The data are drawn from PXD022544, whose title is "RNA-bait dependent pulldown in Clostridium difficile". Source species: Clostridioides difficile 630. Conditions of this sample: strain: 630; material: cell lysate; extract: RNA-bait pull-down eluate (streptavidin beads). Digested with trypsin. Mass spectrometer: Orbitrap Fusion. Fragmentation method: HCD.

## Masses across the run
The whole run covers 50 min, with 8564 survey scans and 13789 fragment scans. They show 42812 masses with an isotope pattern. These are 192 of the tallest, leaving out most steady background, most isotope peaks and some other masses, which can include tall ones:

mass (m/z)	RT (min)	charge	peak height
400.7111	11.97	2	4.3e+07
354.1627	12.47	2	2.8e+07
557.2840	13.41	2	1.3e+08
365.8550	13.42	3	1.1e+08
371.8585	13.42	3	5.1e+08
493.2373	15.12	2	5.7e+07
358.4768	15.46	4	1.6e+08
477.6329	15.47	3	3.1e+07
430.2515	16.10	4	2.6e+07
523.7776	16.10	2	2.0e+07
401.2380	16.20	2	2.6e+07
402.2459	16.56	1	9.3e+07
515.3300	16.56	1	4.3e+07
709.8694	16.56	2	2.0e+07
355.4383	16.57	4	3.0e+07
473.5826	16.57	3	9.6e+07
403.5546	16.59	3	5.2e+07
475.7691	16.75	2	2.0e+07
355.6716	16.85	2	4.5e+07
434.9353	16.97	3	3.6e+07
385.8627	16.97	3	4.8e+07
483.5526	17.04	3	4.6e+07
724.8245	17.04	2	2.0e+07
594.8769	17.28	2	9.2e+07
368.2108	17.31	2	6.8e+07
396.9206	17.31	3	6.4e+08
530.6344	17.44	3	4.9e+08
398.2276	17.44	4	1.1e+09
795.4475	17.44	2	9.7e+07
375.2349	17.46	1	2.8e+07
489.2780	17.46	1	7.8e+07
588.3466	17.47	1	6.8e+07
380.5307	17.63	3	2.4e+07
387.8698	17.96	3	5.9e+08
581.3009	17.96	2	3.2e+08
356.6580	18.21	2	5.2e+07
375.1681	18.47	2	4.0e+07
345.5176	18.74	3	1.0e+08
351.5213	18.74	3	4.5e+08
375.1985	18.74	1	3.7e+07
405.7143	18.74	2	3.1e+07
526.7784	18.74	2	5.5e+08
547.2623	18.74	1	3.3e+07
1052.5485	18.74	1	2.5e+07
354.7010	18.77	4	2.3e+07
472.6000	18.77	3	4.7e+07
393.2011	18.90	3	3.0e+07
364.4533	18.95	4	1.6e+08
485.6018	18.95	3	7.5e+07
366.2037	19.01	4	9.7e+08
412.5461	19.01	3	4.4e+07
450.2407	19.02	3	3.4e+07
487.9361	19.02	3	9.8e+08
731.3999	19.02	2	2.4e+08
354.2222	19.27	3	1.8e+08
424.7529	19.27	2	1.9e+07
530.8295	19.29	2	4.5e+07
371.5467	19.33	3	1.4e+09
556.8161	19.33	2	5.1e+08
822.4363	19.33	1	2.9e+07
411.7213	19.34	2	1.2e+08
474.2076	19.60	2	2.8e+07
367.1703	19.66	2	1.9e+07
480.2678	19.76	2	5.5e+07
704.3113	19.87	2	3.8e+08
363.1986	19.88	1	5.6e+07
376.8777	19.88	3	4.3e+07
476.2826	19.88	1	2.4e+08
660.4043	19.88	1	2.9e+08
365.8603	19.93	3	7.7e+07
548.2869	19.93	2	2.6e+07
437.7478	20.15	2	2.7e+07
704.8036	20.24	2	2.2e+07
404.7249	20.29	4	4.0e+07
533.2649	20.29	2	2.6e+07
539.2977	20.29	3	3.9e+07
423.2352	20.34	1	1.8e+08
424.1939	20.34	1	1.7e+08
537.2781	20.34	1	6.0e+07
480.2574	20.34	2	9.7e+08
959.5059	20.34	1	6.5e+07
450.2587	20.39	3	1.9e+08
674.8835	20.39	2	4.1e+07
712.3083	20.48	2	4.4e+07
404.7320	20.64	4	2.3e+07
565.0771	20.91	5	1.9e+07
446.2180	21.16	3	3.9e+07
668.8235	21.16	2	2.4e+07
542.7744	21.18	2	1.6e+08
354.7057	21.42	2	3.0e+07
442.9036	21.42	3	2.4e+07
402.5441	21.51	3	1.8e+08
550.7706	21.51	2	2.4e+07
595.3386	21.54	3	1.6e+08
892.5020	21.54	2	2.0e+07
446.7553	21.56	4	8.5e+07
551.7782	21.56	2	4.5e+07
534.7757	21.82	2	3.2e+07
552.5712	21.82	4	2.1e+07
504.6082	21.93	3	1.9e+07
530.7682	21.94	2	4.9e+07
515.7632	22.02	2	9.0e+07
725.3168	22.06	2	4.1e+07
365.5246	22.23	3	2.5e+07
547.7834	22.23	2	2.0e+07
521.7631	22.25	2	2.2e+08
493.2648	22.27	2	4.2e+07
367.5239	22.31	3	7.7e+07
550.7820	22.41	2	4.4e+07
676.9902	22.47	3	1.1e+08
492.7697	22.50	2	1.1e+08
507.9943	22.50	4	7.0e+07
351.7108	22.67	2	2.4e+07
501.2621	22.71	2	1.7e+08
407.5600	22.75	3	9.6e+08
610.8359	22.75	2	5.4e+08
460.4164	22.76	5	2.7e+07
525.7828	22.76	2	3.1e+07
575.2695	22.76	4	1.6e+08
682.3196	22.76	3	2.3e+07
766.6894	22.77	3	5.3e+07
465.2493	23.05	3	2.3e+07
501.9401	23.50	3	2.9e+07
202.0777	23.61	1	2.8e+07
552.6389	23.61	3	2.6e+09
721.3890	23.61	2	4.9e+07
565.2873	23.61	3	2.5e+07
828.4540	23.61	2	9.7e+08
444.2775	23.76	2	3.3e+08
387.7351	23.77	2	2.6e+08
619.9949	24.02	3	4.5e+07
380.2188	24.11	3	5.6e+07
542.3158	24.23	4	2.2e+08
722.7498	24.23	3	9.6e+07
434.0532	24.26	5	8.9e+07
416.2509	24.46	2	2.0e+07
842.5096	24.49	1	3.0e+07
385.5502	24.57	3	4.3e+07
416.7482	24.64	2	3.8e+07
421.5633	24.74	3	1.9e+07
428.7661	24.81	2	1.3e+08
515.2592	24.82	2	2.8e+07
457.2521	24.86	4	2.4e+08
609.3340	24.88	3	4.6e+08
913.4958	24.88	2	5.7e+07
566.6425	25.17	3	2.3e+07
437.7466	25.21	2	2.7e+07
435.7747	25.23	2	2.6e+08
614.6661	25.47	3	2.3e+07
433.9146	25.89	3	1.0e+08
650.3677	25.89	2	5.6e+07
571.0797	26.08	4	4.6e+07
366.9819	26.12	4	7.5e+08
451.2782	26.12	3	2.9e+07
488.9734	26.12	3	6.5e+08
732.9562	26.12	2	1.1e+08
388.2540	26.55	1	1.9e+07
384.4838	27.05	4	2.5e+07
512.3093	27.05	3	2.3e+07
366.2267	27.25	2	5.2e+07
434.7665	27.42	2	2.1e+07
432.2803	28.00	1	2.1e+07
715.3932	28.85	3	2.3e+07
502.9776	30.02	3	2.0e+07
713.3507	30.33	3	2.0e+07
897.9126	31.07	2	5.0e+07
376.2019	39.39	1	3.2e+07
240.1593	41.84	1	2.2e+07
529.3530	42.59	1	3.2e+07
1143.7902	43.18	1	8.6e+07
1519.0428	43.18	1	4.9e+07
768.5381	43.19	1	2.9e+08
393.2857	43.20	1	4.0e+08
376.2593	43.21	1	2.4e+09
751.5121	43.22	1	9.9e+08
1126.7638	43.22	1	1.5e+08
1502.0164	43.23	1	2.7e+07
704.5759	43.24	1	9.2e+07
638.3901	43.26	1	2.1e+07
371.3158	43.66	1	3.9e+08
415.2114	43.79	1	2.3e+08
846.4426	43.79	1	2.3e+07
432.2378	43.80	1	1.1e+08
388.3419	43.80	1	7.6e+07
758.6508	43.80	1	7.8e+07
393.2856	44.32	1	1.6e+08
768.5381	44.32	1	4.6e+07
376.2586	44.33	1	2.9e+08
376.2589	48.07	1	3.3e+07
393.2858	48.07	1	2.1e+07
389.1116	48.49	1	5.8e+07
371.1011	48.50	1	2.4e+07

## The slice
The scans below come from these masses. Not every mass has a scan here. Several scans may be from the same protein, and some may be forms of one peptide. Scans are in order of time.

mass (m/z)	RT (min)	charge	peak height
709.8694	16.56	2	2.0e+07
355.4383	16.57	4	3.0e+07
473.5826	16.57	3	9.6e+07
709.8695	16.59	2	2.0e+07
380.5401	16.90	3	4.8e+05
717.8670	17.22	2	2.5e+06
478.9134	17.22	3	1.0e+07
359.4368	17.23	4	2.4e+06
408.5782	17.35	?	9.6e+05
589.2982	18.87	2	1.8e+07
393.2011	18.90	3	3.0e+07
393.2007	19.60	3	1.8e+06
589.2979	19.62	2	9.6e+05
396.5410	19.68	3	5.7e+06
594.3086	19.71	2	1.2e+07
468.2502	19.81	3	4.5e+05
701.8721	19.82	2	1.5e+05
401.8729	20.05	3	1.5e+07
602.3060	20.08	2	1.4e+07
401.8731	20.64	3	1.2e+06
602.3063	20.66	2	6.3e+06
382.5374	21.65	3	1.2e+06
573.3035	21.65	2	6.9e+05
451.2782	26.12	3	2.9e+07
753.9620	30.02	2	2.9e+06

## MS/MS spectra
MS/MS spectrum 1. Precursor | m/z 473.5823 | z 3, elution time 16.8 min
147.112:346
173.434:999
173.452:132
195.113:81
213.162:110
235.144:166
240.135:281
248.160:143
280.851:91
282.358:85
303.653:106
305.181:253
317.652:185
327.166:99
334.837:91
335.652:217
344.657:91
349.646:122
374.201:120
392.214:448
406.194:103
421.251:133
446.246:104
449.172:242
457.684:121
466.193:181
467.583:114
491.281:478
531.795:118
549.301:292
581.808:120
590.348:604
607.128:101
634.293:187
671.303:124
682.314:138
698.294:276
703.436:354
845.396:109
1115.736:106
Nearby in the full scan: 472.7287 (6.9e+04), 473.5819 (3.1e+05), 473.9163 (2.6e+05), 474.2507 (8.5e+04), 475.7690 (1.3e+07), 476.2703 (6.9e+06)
Match: EKSSM(ox)HLVVSGTK (secure)
Source protein: Polyribonucleotide nucleotidyltransferase (pnp, Q18BI4)
Peaks accounted for: 147.11 [y1], 248.16 [y2], 305.18 [y3], 392.21 [y4], 491.28 [y5], 590.35 [y6], 703.44 [y7], 374.20 [y4-H2O], 240.14 [b2-H2O], 327.17 [b3-H2O], 698.29 [b6-H2O], 349.65 [b6-H2O 2+], 406.19 [b7-H2O 2+], 467.58 [precursor-H2O 3+]

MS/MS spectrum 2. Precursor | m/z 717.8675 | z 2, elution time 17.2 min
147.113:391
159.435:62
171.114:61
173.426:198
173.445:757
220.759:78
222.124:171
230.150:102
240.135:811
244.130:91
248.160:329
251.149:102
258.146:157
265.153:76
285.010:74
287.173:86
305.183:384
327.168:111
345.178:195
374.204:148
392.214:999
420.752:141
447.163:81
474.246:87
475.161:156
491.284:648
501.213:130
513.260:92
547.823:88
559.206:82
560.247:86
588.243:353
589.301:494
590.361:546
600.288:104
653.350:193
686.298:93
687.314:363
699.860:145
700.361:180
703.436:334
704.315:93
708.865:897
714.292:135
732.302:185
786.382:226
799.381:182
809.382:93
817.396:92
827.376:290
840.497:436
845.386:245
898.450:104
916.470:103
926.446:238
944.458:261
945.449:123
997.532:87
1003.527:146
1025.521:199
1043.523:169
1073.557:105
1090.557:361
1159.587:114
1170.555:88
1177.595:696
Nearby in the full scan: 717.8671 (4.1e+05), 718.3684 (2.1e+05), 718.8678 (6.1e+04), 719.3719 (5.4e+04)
Relative to scan 1, this peptide measures about 16.00 Da heavier. Shared peaks include that scan's y1, y2, y3, y4, y5 and y7.
Match: EKSSM(diox)HLVVSGTK (probable)
Source protein: Polyribonucleotide nucleotidyltransferase (pnp, Q18BI4)
Peaks accounted for: 147.11 [y1], 248.16 [y2], 305.18 [y3], 392.21 [y4], 491.28 [y5], 703.44 [y7], 840.50 [y8], 420.75 [y8 2+], 1003.53 [y9], 1090.56 [y10], 1177.60 [y11], 589.30 [y11 2+], 653.35 [y12 2+], 258.15 [b2], 345.18 [b3], 732.30 [b6], 845.39 [b7], 944.46 [b8], 1043.52 [b9], 287.17 [y3-H2O], 374.20 [y4-H2O], 1159.59 [y11-H2O], 240.14 [b2-H2O], 327.17 [b3-H2O], 714.29 [b6-H2O], 827.38 [b7-H2O], 926.45 [b8-H2O], 1025.52 [b9-H2O], 513.26 [b9-H2O 2+], 1170.56 [b11-NH3], 230.15 [a2], 708.87 [precursor-H2O 2+], 244.13 [internal-VSG], 251.15 [internal-HL], 475.16 [internal-SSM(diox)H], 501.21 [internal-SM(diox)HL]

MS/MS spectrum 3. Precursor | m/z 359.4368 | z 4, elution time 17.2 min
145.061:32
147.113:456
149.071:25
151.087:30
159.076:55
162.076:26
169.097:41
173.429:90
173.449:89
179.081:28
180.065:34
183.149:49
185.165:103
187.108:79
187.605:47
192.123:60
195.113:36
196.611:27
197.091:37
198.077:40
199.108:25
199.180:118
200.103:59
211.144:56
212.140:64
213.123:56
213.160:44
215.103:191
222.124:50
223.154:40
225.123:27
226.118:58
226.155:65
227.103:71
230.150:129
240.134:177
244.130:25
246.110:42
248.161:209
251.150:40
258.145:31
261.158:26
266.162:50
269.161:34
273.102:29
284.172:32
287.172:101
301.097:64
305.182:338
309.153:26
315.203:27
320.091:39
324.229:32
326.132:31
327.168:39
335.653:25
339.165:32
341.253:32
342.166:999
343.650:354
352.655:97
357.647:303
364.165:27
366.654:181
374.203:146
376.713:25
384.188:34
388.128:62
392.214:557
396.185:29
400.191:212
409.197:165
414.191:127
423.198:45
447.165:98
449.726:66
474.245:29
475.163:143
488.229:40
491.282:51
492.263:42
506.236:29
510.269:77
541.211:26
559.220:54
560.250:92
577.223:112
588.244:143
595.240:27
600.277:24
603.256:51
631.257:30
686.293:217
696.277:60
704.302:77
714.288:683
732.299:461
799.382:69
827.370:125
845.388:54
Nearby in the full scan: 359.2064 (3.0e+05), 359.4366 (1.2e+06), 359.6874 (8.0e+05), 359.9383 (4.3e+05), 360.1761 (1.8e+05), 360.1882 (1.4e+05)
The same neutral mass as scan 2, at another charge and at about the same time. Recurring here: scan 2's b2, b6, b7, y1, y2, y3, y4 and y5.
Match: EKSSM(diox)HLVVSGTK (probable)
Source protein: Polyribonucleotide nucleotidyltransferase (pnp, Q18BI4)
Peaks accounted for: 147.11 [y1], 248.16 [y2], 305.18 [y3], 392.21 [y4], 196.61 [y4 2+], 491.28 [y5], 258.15 [b2], 595.24 [b5], 732.30 [b6], 366.65 [b6 2+], 845.39 [b7], 423.20 [b7 2+], 287.17 [y3-H2O], 374.20 [y4-H2O], 187.61 [y4-H2O 2+], 240.13 [b2-H2O], 327.17 [b3-H2O], 714.29 [b6-H2O], 357.65 [b6-H2O 2+], 827.37 [b7-H2O], 230.15 [a2], 704.30 [a6], 145.06 [internal-SG], 159.08 [internal-GT], 169.10 [internal-VS-H2O], 185.17 [internal-LV-CO], 187.11 [internal-VS], 213.16 [internal-LV], 223.15 [internal-HL-CO], 226.12 [internal-VSG-H2O], 244.13 [internal-VSG], 246.11 [internal-SGT], 251.15 [internal-HL], 273.10 [internal-M(diox)H-CO], 301.10 [internal-M(diox)H], 388.13 [internal-SM(diox)H], 475.16 [internal-SSM(diox)H]

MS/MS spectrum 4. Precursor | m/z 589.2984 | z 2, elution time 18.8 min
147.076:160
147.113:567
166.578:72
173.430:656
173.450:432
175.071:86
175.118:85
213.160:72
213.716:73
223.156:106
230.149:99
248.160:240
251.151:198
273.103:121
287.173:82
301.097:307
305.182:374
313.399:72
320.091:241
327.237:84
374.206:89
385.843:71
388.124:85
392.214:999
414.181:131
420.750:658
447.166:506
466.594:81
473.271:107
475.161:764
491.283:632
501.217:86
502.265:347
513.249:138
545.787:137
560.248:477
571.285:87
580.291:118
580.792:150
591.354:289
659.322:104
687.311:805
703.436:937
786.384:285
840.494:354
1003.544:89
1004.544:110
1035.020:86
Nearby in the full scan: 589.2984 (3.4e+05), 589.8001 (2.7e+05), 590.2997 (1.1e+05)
Compared with scan 3, the neutral mass is about 257.14 Da lighter. The peaks in common include scan 3's y1, y2, y3, y4 and y5. Moved by the same mass: scan 3's b6 to 475.16 (b4 here).
Match: SSM(diox)HLVVSGTK (probable)
Source protein: Polyribonucleotide nucleotidyltransferase (pnp, Q18BI4)
Peaks accounted for: 147.11 [y1], 248.16 [y2], 305.18 [y3], 392.21 [y4], 491.28 [y5], 703.44 [y7], 840.49 [y8], 420.75 [y8 2+], 502.27 [y9 2+], 545.79 [y10 2+], 175.07 [b2], 475.16 [b4], 687.31 [b6], 786.38 [b7], 230.15 [y2-H2O], 287.17 [y3-H2O], 374.21 [y4-H2O], 473.27 [y5-H2O], 320.09 [b3-H2O], 147.08 [a2], 447.17 [a4], 659.32 [a6], 580.29 [precursor-H2O 2+], 213.16 [internal-LV], 223.16 [internal-HL-CO], 251.15 [internal-HL], 273.10 [internal-M(diox)H-CO], 301.10 [internal-M(diox)H], 414.18 [internal-M(diox)HL], 513.25 [internal-M(diox)HLV], 580.79 [precursor-H2O 2+ isotope]

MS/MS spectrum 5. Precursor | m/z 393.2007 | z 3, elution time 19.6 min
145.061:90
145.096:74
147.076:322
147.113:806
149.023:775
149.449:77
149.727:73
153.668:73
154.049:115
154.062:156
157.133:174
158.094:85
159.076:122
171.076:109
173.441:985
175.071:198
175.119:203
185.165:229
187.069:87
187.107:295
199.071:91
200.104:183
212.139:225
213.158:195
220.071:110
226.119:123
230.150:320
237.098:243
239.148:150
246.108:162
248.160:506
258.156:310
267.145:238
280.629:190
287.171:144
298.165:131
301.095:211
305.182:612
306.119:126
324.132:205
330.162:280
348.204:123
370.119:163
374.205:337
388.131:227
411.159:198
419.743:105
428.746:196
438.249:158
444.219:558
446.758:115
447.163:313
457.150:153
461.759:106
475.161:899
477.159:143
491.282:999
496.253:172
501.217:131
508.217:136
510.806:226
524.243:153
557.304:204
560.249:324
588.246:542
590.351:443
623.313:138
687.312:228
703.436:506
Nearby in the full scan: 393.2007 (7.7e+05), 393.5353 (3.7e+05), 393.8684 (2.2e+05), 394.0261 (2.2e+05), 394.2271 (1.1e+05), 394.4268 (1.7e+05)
Compared with scan 1, this peptide measures about 241.14 Da lighter. The peaks in common include that scan's y1, y2, y3, y5, y6 and y7.
Match: SSM(ox)H(ox)LVVSGTK (probable)
Source protein: Polyribonucleotide nucleotidyltransferase (pnp, Q18BI4)
Peaks accounted for: 147.11 [y1], 248.16 [y2], 305.18 [y3], 491.28 [y5], 590.35 [y6], 703.44 [y7], 428.75 [y8 2+], 175.07 [b2], 475.16 [b4], 588.25 [b5], 687.31 [b6], 230.15 [y2-H2O], 287.17 [y3-H2O], 374.21 [y4-H2O], 419.74 [y8-H2O 2+], 411.16 [b4-CH4SO], 457.15 [b4-H2O], 524.24 [b5-CH4SO], 623.31 [b6-CH4SO], 147.08 [a2], 447.16 [a4], 560.25 [a5], 145.06 [internal-SG], 159.08 [internal-GT], 185.17 [internal-LV-CO], 187.11 [internal-VS], 213.16 [internal-LV], 239.15 [internal-H(ox)L-CO], 246.11 [internal-SGT], 267.15 [internal-H(ox)L], 301.10 [internal-M(ox)H(ox)], 370.12 [internal-SM(ox)H(ox)-H2O], 388.13 [internal-SM(ox)H(ox)], 501.22 [internal-SM(ox)H(ox)L]

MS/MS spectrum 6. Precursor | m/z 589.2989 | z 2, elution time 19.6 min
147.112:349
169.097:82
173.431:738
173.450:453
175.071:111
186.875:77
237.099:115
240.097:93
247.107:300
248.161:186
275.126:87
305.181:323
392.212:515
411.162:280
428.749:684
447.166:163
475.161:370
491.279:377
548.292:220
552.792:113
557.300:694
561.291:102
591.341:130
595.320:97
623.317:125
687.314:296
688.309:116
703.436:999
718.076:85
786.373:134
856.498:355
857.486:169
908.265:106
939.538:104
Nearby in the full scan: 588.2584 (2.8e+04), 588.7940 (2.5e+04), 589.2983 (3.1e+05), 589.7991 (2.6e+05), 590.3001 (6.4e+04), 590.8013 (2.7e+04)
The same neutral mass as scan 5, at another charge and at about the same time. Shared peaks include scan 5's b4, b6, y1, y2, y3, y5, y7 and y8 2+.
Match: SSM(ox)H(ox)LVVSGTK (probable)
Source protein: Polyribonucleotide nucleotidyltransferase (pnp, Q18BI4)
Peaks accounted for: 147.11 [y1], 248.16 [y2], 305.18 [y3], 392.21 [y4], 491.28 [y5], 703.44 [y7], 856.50 [y8], 428.75 [y8 2+], 175.07 [b2], 475.16 [b4], 687.31 [b6], 786.37 [b7], 411.16 [b4-CH4SO], 623.32 [b6-CH4SO], 447.17 [a4], 557.30 [precursor-CH4SO 2+]

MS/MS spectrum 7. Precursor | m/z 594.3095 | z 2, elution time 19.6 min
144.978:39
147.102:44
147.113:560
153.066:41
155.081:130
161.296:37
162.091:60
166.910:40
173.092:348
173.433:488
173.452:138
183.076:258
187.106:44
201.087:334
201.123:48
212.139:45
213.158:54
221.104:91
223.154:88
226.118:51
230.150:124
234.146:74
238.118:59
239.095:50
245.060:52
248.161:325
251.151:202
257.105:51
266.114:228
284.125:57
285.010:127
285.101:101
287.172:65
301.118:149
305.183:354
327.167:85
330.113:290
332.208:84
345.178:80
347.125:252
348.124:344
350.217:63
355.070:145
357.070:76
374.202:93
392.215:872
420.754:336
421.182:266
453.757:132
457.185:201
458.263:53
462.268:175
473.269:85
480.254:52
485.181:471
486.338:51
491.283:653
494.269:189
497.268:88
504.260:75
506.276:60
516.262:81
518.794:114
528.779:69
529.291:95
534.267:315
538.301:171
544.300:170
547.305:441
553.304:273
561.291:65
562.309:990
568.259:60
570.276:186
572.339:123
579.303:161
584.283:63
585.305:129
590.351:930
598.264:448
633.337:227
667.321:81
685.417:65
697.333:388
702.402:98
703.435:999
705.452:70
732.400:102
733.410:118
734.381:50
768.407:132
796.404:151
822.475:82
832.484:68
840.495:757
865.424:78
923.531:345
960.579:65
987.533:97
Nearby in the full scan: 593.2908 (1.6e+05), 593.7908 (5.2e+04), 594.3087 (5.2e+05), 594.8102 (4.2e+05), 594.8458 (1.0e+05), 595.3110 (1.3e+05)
Against scan 6, the neutral mass is about 10.02 Da heavier. The peaks in common include scan 6's y1, y2, y3, y4, y5 and y7. Moved by the same mass: scan 6's b4 to 485.18, b6 to 697.33, b7 to 796.40.
Match: (+26)-SSM(ox)HLVVSGTK (probable)
Source protein: Polyribonucleotide nucleotidyltransferase (pnp, Q18BI4)
Peaks accounted for: 147.11 [y1], 248.16 [y2], 305.18 [y3], 392.22 [y4], 491.28 [y5], 590.35 [y6], 703.44 [y7], 840.50 [y8], 420.75 [y8 2+], 987.53 [y9], 494.27 [y9 2+], 201.09 [b2], 348.12 [b3], 485.18 [b4], 598.26 [b5], 697.33 [b6], 796.40 [b7], 230.15 [y2-H2O], 287.17 [y3-H2O], 374.20 [y4-H2O], 473.27 [y5-H2O], 572.34 [y6-H2O], 923.53 [y9-CH4SO], 462.27 [y9-CH4SO 2+], 528.78 [y10-H2O 2+], 183.08 [b2-H2O], 284.13 [b3-CH4SO], 330.11 [b3-H2O], 421.18 [b4-CH4SO], 534.27 [b5-CH4SO], 633.34 [b6-CH4SO], 732.40 [b7-CH4SO], 865.42 [b8-H2O], 173.09 [a2], 457.19 [a4], 768.41 [a7], 562.31 [precursor-CH4SO 2+], 585.31 [precursor-H2O 2+], 213.16 [internal-LV], 223.15 [internal-HL-CO], 251.15 [internal-HL], 257.11 [internal-M(ox)H-CO], 285.10 [internal-M(ox)H], 345.18 [internal-VSGT], 350.22 [internal-HLV]

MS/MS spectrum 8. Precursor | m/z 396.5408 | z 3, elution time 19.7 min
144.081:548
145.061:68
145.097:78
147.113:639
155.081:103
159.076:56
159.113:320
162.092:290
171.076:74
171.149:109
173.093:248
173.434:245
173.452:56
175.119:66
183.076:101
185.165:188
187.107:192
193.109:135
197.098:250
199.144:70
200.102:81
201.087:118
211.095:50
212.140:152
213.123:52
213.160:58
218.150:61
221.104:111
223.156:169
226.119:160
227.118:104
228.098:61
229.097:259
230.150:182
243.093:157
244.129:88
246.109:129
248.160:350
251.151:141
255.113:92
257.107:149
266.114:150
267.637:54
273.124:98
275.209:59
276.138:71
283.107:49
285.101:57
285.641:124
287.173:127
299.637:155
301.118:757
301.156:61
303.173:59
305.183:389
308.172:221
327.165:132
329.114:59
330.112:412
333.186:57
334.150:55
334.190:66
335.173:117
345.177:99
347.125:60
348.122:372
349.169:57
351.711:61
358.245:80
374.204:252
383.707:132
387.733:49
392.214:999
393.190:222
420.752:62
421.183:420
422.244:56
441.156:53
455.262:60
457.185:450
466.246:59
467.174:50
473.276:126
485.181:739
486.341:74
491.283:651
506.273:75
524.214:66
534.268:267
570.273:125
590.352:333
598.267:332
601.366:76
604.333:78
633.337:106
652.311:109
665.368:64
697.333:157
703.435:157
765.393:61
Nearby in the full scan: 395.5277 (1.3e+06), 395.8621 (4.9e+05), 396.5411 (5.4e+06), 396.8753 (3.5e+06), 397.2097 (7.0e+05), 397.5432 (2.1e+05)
Compared with scan 6, this peptide measures about 10.02 Da heavier. Recurring here: that scan's y1, y2, y3, y4, y5 and y7. Shifted by that mass: that scan's b4 to 485.18, b6 to 697.33.
Match: (ac)-SSMHLVVSGTK (probable)
Source protein: Polyribonucleotide nucleotidyltransferase (pnp, Q18BI4)
Peaks accounted for: 147.11 [y1], 248.16 [y2], 305.18 [y3], 392.21 [y4], 491.28 [y5], 590.35 [y6], 703.44 [y7], 420.75 [y8 2+], 348.12 [b3], 485.18 [b4], 243.09 [b4 2+], 598.27 [b5], 299.64 [b5 2+], 697.33 [b6], 349.17 [b6 2+], 230.15 [y2-H2O], 287.17 [y3-H2O], 374.20 [y4-H2O], 473.28 [y5-H2O], 330.11 [b3-H2O], 467.17 [b4-H2O], 457.19 [a4], 570.27 [a5], 226.12 [internal-VSG-H2O], 228.10 [internal-SGT-H2O], 244.13 [internal-VSG], 246.11 [internal-SGT], 345.18 [internal-VSGT]

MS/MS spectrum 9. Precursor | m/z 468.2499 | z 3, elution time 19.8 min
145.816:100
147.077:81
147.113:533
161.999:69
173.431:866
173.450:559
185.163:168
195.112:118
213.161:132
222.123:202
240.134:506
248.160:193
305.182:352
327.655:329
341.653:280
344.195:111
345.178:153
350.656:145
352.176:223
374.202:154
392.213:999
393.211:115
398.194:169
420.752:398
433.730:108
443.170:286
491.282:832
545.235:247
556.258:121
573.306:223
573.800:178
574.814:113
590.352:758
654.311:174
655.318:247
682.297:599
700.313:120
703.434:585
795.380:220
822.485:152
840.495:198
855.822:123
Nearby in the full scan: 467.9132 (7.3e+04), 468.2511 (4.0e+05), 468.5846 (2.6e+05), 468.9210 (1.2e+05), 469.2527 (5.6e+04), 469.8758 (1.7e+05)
Compared with scan 1, the neutral mass is about 16.00 Da lighter. Shared peaks include scan 1's y1, y2, y3, y4, y5, y6 and y7.
Match: EKSSMHLVVSGTK (secure)
Source protein: Polyribonucleotide nucleotidyltransferase (pnp, Q18BI4)
Peaks accounted for: 147.11 [y1], 248.16 [y2], 305.18 [y3], 392.21 [y4], 491.28 [y5], 590.35 [y6], 703.43 [y7], 840.50 [y8], 420.75 [y8 2+], 573.31 [y11 2+], 345.18 [b3], 700.31 [b6], 350.66 [b6 2+], 374.20 [y4-H2O], 822.49 [y8-H2O], 240.13 [b2-H2O], 545.24 [b5-H2O], 682.30 [b6-H2O], 341.65 [b6-H2O 2+], 795.38 [b7-H2O], 398.19 [b7-H2O 2+], 185.16 [internal-LV-CO], 213.16 [internal-LV], 443.17 [internal-SSMH]

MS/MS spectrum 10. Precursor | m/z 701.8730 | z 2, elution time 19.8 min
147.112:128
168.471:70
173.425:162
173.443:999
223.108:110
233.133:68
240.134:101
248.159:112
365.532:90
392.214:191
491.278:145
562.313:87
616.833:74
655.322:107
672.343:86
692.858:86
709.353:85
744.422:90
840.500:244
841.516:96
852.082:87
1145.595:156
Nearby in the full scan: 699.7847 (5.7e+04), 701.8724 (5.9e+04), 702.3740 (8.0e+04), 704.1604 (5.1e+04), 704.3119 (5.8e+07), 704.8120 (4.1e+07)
The same neutral mass as scan 9, in a different charge state and at about the same time. The peaks in common include scan 9's y1, y2, y4, y5 and y8.
Match: EKSSMHLVVSGTK (secure)
Source protein: Polyribonucleotide nucleotidyltransferase (pnp, Q18BI4)
Peaks accounted for: 147.11 [y1], 248.16 [y2], 392.21 [y4], 491.28 [y5], 840.50 [y8], 1145.60 [y11], 240.13 [b2-H2O], 692.86 [precursor-H2O 2+]

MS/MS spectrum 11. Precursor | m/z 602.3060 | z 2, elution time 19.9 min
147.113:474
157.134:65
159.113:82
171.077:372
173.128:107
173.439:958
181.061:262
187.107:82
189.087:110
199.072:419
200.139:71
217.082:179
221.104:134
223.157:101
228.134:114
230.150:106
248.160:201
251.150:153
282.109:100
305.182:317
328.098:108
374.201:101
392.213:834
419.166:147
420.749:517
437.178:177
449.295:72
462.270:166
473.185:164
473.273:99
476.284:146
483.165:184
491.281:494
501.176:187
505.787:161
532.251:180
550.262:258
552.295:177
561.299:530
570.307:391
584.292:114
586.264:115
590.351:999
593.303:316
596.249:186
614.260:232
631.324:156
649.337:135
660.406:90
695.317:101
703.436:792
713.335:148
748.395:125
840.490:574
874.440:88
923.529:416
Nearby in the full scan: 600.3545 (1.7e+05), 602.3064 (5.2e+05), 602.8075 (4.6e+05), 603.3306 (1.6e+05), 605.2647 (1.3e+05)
Against scan 8, this peptide measures about 16.00 Da heavier. The peaks in common include that scan's y1, y2, y3, y4, y5, y6, y7 and y8 2+. Moved by the same mass: scan 8's b4 to 501.18, b5 to 614.26, b6 to 713.34.
Match: (ac)-SSM(ox)HLVVSGTK (probable)
Source protein: Polyribonucleotide nucleotidyltransferase (pnp, Q18BI4)
Peaks accounted for: 147.11 [y1], 248.16 [y2], 305.18 [y3], 392.21 [y4], 491.28 [y5], 590.35 [y6], 703.44 [y7], 840.49 [y8], 420.75 [y8 2+], 217.08 [b2], 501.18 [b4], 614.26 [b5], 713.34 [b6], 230.15 [y2-H2O], 374.20 [y4-H2O], 473.27 [y5-H2O], 923.53 [y9-CH4SO], 199.07 [b2-H2O], 437.18 [b4-CH4SO], 483.17 [b4-H2O], 550.26 [b5-CH4SO], 596.25 [b5-H2O], 695.32 [b6-H2O], 748.40 [b7-CH4SO], 189.09 [a2], 586.26 [a5], 570.31 [precursor-CH4SO 2+], 593.30 [precursor-H2O 2+], 159.11 [internal-VS-CO], 187.11 [internal-VS], 223.16 [internal-HL-CO], 251.15 [internal-HL]

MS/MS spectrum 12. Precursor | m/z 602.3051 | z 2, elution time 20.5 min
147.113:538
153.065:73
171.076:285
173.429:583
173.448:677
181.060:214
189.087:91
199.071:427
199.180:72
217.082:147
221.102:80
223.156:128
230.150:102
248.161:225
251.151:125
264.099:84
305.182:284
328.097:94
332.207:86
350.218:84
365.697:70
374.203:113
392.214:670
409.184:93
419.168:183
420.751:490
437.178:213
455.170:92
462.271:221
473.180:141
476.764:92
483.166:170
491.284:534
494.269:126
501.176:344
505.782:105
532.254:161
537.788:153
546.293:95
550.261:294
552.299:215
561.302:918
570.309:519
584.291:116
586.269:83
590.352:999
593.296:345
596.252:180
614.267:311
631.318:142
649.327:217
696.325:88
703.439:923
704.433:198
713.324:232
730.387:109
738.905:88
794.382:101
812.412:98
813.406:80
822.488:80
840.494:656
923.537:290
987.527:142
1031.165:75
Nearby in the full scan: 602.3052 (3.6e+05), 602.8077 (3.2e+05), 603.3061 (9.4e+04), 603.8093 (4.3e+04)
Same precursor as scan 11. The peaks in common include that scan's y2, y3, y4, y5, y6, y7, y8 and y8 2+.
Match: (ac)-SSM(ox)HLVVSGTK (probable)
Source protein: Polyribonucleotide nucleotidyltransferase (pnp, Q18BI4)
Peaks accounted for: 147.11 [y1], 248.16 [y2], 305.18 [y3], 392.21 [y4], 491.28 [y5], 590.35 [y6], 703.44 [y7], 840.49 [y8], 420.75 [y8 2+], 987.53 [y9], 494.27 [y9 2+], 537.79 [y10 2+], 217.08 [b2], 501.18 [b4], 614.27 [b5], 713.32 [b6], 230.15 [y2-H2O], 374.20 [y4-H2O], 822.49 [y8-H2O], 923.54 [y9-CH4SO], 462.27 [y9-CH4SO 2+], 505.78 [y10-CH4SO 2+], 199.07 [b2-H2O], 437.18 [b4-CH4SO], 483.17 [b4-H2O], 550.26 [b5-CH4SO], 596.25 [b5-H2O], 649.33 [b6-CH4SO], 794.38 [b7-H2O], 189.09 [a2], 473.18 [a4], 586.27 [a5], 570.31 [precursor-CH4SO 2+], 593.30 [precursor-H2O 2+], 223.16 [internal-HL-CO], 251.15 [internal-HL], 350.22 [internal-HLV]

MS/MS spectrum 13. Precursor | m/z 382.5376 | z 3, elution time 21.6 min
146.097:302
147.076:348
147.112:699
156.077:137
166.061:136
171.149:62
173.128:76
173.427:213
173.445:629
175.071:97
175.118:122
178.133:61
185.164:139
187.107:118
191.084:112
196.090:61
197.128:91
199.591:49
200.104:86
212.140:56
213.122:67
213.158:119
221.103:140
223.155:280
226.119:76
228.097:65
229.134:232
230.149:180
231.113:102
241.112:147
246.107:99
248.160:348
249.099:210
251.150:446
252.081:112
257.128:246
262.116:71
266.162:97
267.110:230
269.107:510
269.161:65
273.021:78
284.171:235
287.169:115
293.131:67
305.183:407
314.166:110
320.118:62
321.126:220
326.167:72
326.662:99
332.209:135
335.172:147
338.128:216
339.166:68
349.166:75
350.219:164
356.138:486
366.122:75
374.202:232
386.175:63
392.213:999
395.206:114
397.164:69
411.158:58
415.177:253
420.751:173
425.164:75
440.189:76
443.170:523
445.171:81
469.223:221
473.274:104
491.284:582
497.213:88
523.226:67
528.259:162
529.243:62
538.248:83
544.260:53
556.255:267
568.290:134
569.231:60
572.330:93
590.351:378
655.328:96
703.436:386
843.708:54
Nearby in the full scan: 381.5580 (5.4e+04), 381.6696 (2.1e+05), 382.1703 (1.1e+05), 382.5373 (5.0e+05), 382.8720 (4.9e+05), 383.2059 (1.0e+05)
Compared with scan 5, the neutral mass is about 31.99 Da lighter. The peaks in common include scan 5's b2, y1, y2, y3, y5, y6 and y7. Moved by the same mass: that scan's b4 to 443.17, b5 to 556.26, b6 to 655.33.
Match: SSMHLVVSGTK (secure)
Source protein: Polyribonucleotide nucleotidyltransferase (pnp, Q18BI4)
Peaks accounted for: 147.11 [y1], 248.16 [y2], 305.18 [y3], 392.21 [y4], 491.28 [y5], 590.35 [y6], 703.44 [y7], 420.75 [y8 2+], 175.07 [b2], 443.17 [b4], 556.26 [b5], 655.33 [b6], 230.15 [y2-H2O], 287.17 [y3-H2O], 374.20 [y4-H2O], 473.27 [y5-H2O], 425.16 [b4-H2O], 538.25 [b5-H2O], 147.08 [a2], 415.18 [a4], 528.26 [a5], 228.10 [internal-SGT-H2O], 246.11 [internal-SGT], 338.13 [internal-SMH-H2O], 350.22 [internal-HLV], 356.14 [internal-SMH], 469.22 [internal-SMHL]

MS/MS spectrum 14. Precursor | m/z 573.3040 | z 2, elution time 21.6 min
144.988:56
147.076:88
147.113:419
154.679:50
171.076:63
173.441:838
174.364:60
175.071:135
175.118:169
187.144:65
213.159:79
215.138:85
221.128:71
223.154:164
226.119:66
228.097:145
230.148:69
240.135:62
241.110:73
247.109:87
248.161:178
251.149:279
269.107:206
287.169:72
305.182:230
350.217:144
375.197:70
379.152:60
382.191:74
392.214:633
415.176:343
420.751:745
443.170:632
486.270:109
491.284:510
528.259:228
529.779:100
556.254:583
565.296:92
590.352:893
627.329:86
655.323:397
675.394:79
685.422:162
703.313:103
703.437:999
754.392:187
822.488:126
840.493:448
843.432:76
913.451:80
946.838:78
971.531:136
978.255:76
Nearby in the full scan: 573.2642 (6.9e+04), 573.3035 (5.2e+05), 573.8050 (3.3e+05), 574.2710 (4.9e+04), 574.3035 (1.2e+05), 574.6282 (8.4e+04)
Same neutral mass as scan 13, in a different charge state and at about the same time. Shared peaks include that scan's y1, y2, y3, y4, y5, y6, y7 and y8 2+.
Match: SSMHLVVSGTK (secure)
Source protein: Polyribonucleotide nucleotidyltransferase (pnp, Q18BI4)
Peaks accounted for: 147.11 [y1], 248.16 [y2], 305.18 [y3], 392.21 [y4], 491.28 [y5], 590.35 [y6], 703.44 [y7], 840.49 [y8], 420.75 [y8 2+], 971.53 [y9], 486.27 [y9 2+], 175.07 [b2], 443.17 [b4], 556.25 [b5], 655.32 [b6], 754.39 [b7], 230.15 [y2-H2O], 287.17 [y3-H2O], 685.42 [y7-H2O], 822.49 [y8-H2O], 147.08 [a2], 415.18 [a4], 528.26 [a5], 627.33 [a6], 213.16 [internal-LV], 223.15 [internal-HL-CO], 241.11 [internal-MH-CO], 251.15 [internal-HL], 269.11 [internal-MH], 350.22 [internal-HLV], 382.19 [internal-MHL]

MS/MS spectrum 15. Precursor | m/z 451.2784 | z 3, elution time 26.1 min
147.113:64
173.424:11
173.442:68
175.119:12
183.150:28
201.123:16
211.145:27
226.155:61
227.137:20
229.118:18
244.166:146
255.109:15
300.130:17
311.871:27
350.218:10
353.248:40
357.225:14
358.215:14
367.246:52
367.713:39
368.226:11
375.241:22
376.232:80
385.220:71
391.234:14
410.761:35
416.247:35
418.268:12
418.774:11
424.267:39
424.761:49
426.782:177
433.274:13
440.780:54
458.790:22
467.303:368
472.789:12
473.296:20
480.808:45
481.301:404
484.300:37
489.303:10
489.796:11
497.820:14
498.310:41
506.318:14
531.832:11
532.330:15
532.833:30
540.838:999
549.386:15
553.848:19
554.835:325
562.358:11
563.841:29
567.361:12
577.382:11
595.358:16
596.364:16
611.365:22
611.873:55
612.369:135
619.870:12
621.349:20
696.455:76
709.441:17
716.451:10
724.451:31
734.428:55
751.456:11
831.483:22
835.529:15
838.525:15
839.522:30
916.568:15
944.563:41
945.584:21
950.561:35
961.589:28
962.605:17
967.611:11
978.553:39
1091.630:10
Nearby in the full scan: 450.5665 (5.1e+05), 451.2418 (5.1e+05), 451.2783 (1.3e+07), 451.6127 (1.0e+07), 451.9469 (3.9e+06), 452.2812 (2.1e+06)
Match: IDRPIRPLFPK (secure)
Source protein: Polyribonucleotide nucleotidyltransferase (pnp, Q18BI4)
Peaks accounted for: 147.11 [y1], 244.17 [y2], 391.23 [y3], 967.61 [y8], 562.36 [y9 2+], 375.24 [y9 3+], 619.87 [y10 2+], 229.12 [b2], 385.22 [b3], 595.36 [b5], 751.46 [b6], 376.23 [b6 2+], 424.76 [b7 2+], 961.59 [b8], 481.30 [b8 2+], 554.84 [b9 2+], 226.16 [y2-H2O], 227.14 [y2-NH3], 553.85 [y9-NH3 2+], 611.37 [y10-NH3 2+], 734.43 [b6-NH3], 831.48 [b7-NH3], 416.25 [b7-NH3 2+], 944.56 [b8-NH3], 472.79 [b8-NH3 2+], 1091.63 [b9-NH3], 201.12 [a2], 357.23 [a3], 567.36 [a5], 358.22 [internal-PLF], 367.25 [internal-RPI], 577.38 [internal-PIRPL], 724.45 [internal-PIRPLF]

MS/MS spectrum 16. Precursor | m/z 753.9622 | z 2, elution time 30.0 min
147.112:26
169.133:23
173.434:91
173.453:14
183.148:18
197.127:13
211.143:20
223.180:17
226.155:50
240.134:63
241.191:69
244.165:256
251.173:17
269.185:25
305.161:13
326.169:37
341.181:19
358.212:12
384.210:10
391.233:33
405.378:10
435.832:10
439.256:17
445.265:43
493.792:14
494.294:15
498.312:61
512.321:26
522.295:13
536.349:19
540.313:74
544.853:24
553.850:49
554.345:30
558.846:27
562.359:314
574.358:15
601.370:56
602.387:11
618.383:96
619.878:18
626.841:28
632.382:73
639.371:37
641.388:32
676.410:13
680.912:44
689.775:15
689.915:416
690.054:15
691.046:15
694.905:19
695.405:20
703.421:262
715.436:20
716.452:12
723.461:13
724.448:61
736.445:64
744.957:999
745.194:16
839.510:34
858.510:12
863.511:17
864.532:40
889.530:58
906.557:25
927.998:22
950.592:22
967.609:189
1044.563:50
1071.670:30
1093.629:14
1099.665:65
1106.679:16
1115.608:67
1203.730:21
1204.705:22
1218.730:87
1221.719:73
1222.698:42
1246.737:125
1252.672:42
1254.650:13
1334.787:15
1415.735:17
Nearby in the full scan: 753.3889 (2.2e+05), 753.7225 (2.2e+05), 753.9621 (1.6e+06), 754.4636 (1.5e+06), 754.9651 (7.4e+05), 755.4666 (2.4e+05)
Relative to scan 15, this peptide measures about 155.10 Da heavier. Recurring here: scan 15's y1, y2, y3, y8, y9 2+ and y10 2+. Moved by the same mass, divided by the ion's charge: that scan's b2 to 384.21 (b3 here), b3 to 540.31 (b4 here), b6 to 906.56 (b7 here), b8 2+ to 558.85 (b9 2+ here), b9 2+ to 632.38 (b10 2+ here).
Match: (ac)-LIDRPIRPLFPK (favoured)
Source protein: Polyribonucleotide nucleotidyltransferase (pnp, Q18BI4), if the peptide is right
Peaks accounted for: 147.11 [y1], 244.17 [y2], 391.23 [y3], 601.37 [y5], 967.61 [y8], 562.36 [y9 2+], 619.88 [y10 2+], 676.41 [y11 2+], 269.19 [b2], 384.21 [b3], 540.31 [b4], 906.56 [b7], 558.85 [b9 2+], 632.38 [b10 2+], 680.91 [b11 2+], 226.16 [y2-H2O], 950.59 [y8-NH3], 1106.68 [y9-NH3], 553.85 [y9-NH3 2+], 1221.72 [y10-NH3], 1334.79 [y11-NH3], 251.17 [b2-H2O], 889.53 [b7-NH3], 445.27 [b7-NH3 2+], 493.79 [b8-NH3 2+], 1099.67 [b9-NH3], 1246.74 [b10-NH3], 241.19 [a2], 512.32 [a4], 744.96 [precursor-H2O 2+], 183.15 [internal-PI-CO], 211.14 [internal-PI], 358.21 [internal-PLF], 724.45 [internal-PIRPLF], 494.29 [b8-NH3 2+ isotope]

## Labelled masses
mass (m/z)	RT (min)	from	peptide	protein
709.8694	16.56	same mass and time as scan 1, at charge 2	EKSSM(ox)HLVVSGTK	pnp
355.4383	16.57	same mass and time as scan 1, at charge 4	EKSSM(ox)HLVVSGTK	pnp
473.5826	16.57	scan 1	EKSSM(ox)HLVVSGTK	pnp
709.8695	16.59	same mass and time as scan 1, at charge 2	EKSSM(ox)HLVVSGTK	pnp
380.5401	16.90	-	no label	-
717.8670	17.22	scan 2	EKSSM(diox)HLVVSGTK	pnp
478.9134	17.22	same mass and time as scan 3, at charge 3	EKSSM(diox)HLVVSGTK	pnp
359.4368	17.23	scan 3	EKSSM(diox)HLVVSGTK	pnp
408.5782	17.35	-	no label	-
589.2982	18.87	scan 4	SSM(diox)HLVVSGTK	pnp
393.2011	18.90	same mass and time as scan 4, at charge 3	SSM(diox)HLVVSGTK	pnp
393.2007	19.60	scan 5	SSM(ox)H(ox)LVVSGTK	pnp
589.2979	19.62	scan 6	SSM(ox)H(ox)LVVSGTK	pnp
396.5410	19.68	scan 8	(ac)-SSMHLVVSGTK	pnp
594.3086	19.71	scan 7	(+26)-SSM(ox)HLVVSGTK	pnp
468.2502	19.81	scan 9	EKSSMHLVVSGTK	pnp
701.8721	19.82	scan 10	EKSSMHLVVSGTK	pnp
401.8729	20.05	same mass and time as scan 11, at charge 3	(ac)-SSM(ox)HLVVSGTK	pnp
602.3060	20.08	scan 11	(ac)-SSM(ox)HLVVSGTK	pnp
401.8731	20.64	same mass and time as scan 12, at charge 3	(ac)-SSM(ox)HLVVSGTK	pnp
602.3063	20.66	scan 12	(ac)-SSM(ox)HLVVSGTK	pnp
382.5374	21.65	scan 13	SSMHLVVSGTK	pnp
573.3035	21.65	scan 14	SSMHLVVSGTK	pnp
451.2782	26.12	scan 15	IDRPIRPLFPK	pnp
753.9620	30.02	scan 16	(ac)-LIDRPIRPLFPK (uncertain)	pnp, if the peptide is right

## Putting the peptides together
- Scans 1, 2, 3, 4, 5, 6, 7, 8, 9, 10, 11, 12, 13, 14 and 15: 3 peptides of Polyribonucleotide nucleotidyltransferase (pnp, Q18BI4). These scans cover residues 95-105 and 171-183 of its 703 residues. Scan 16 may belong here too.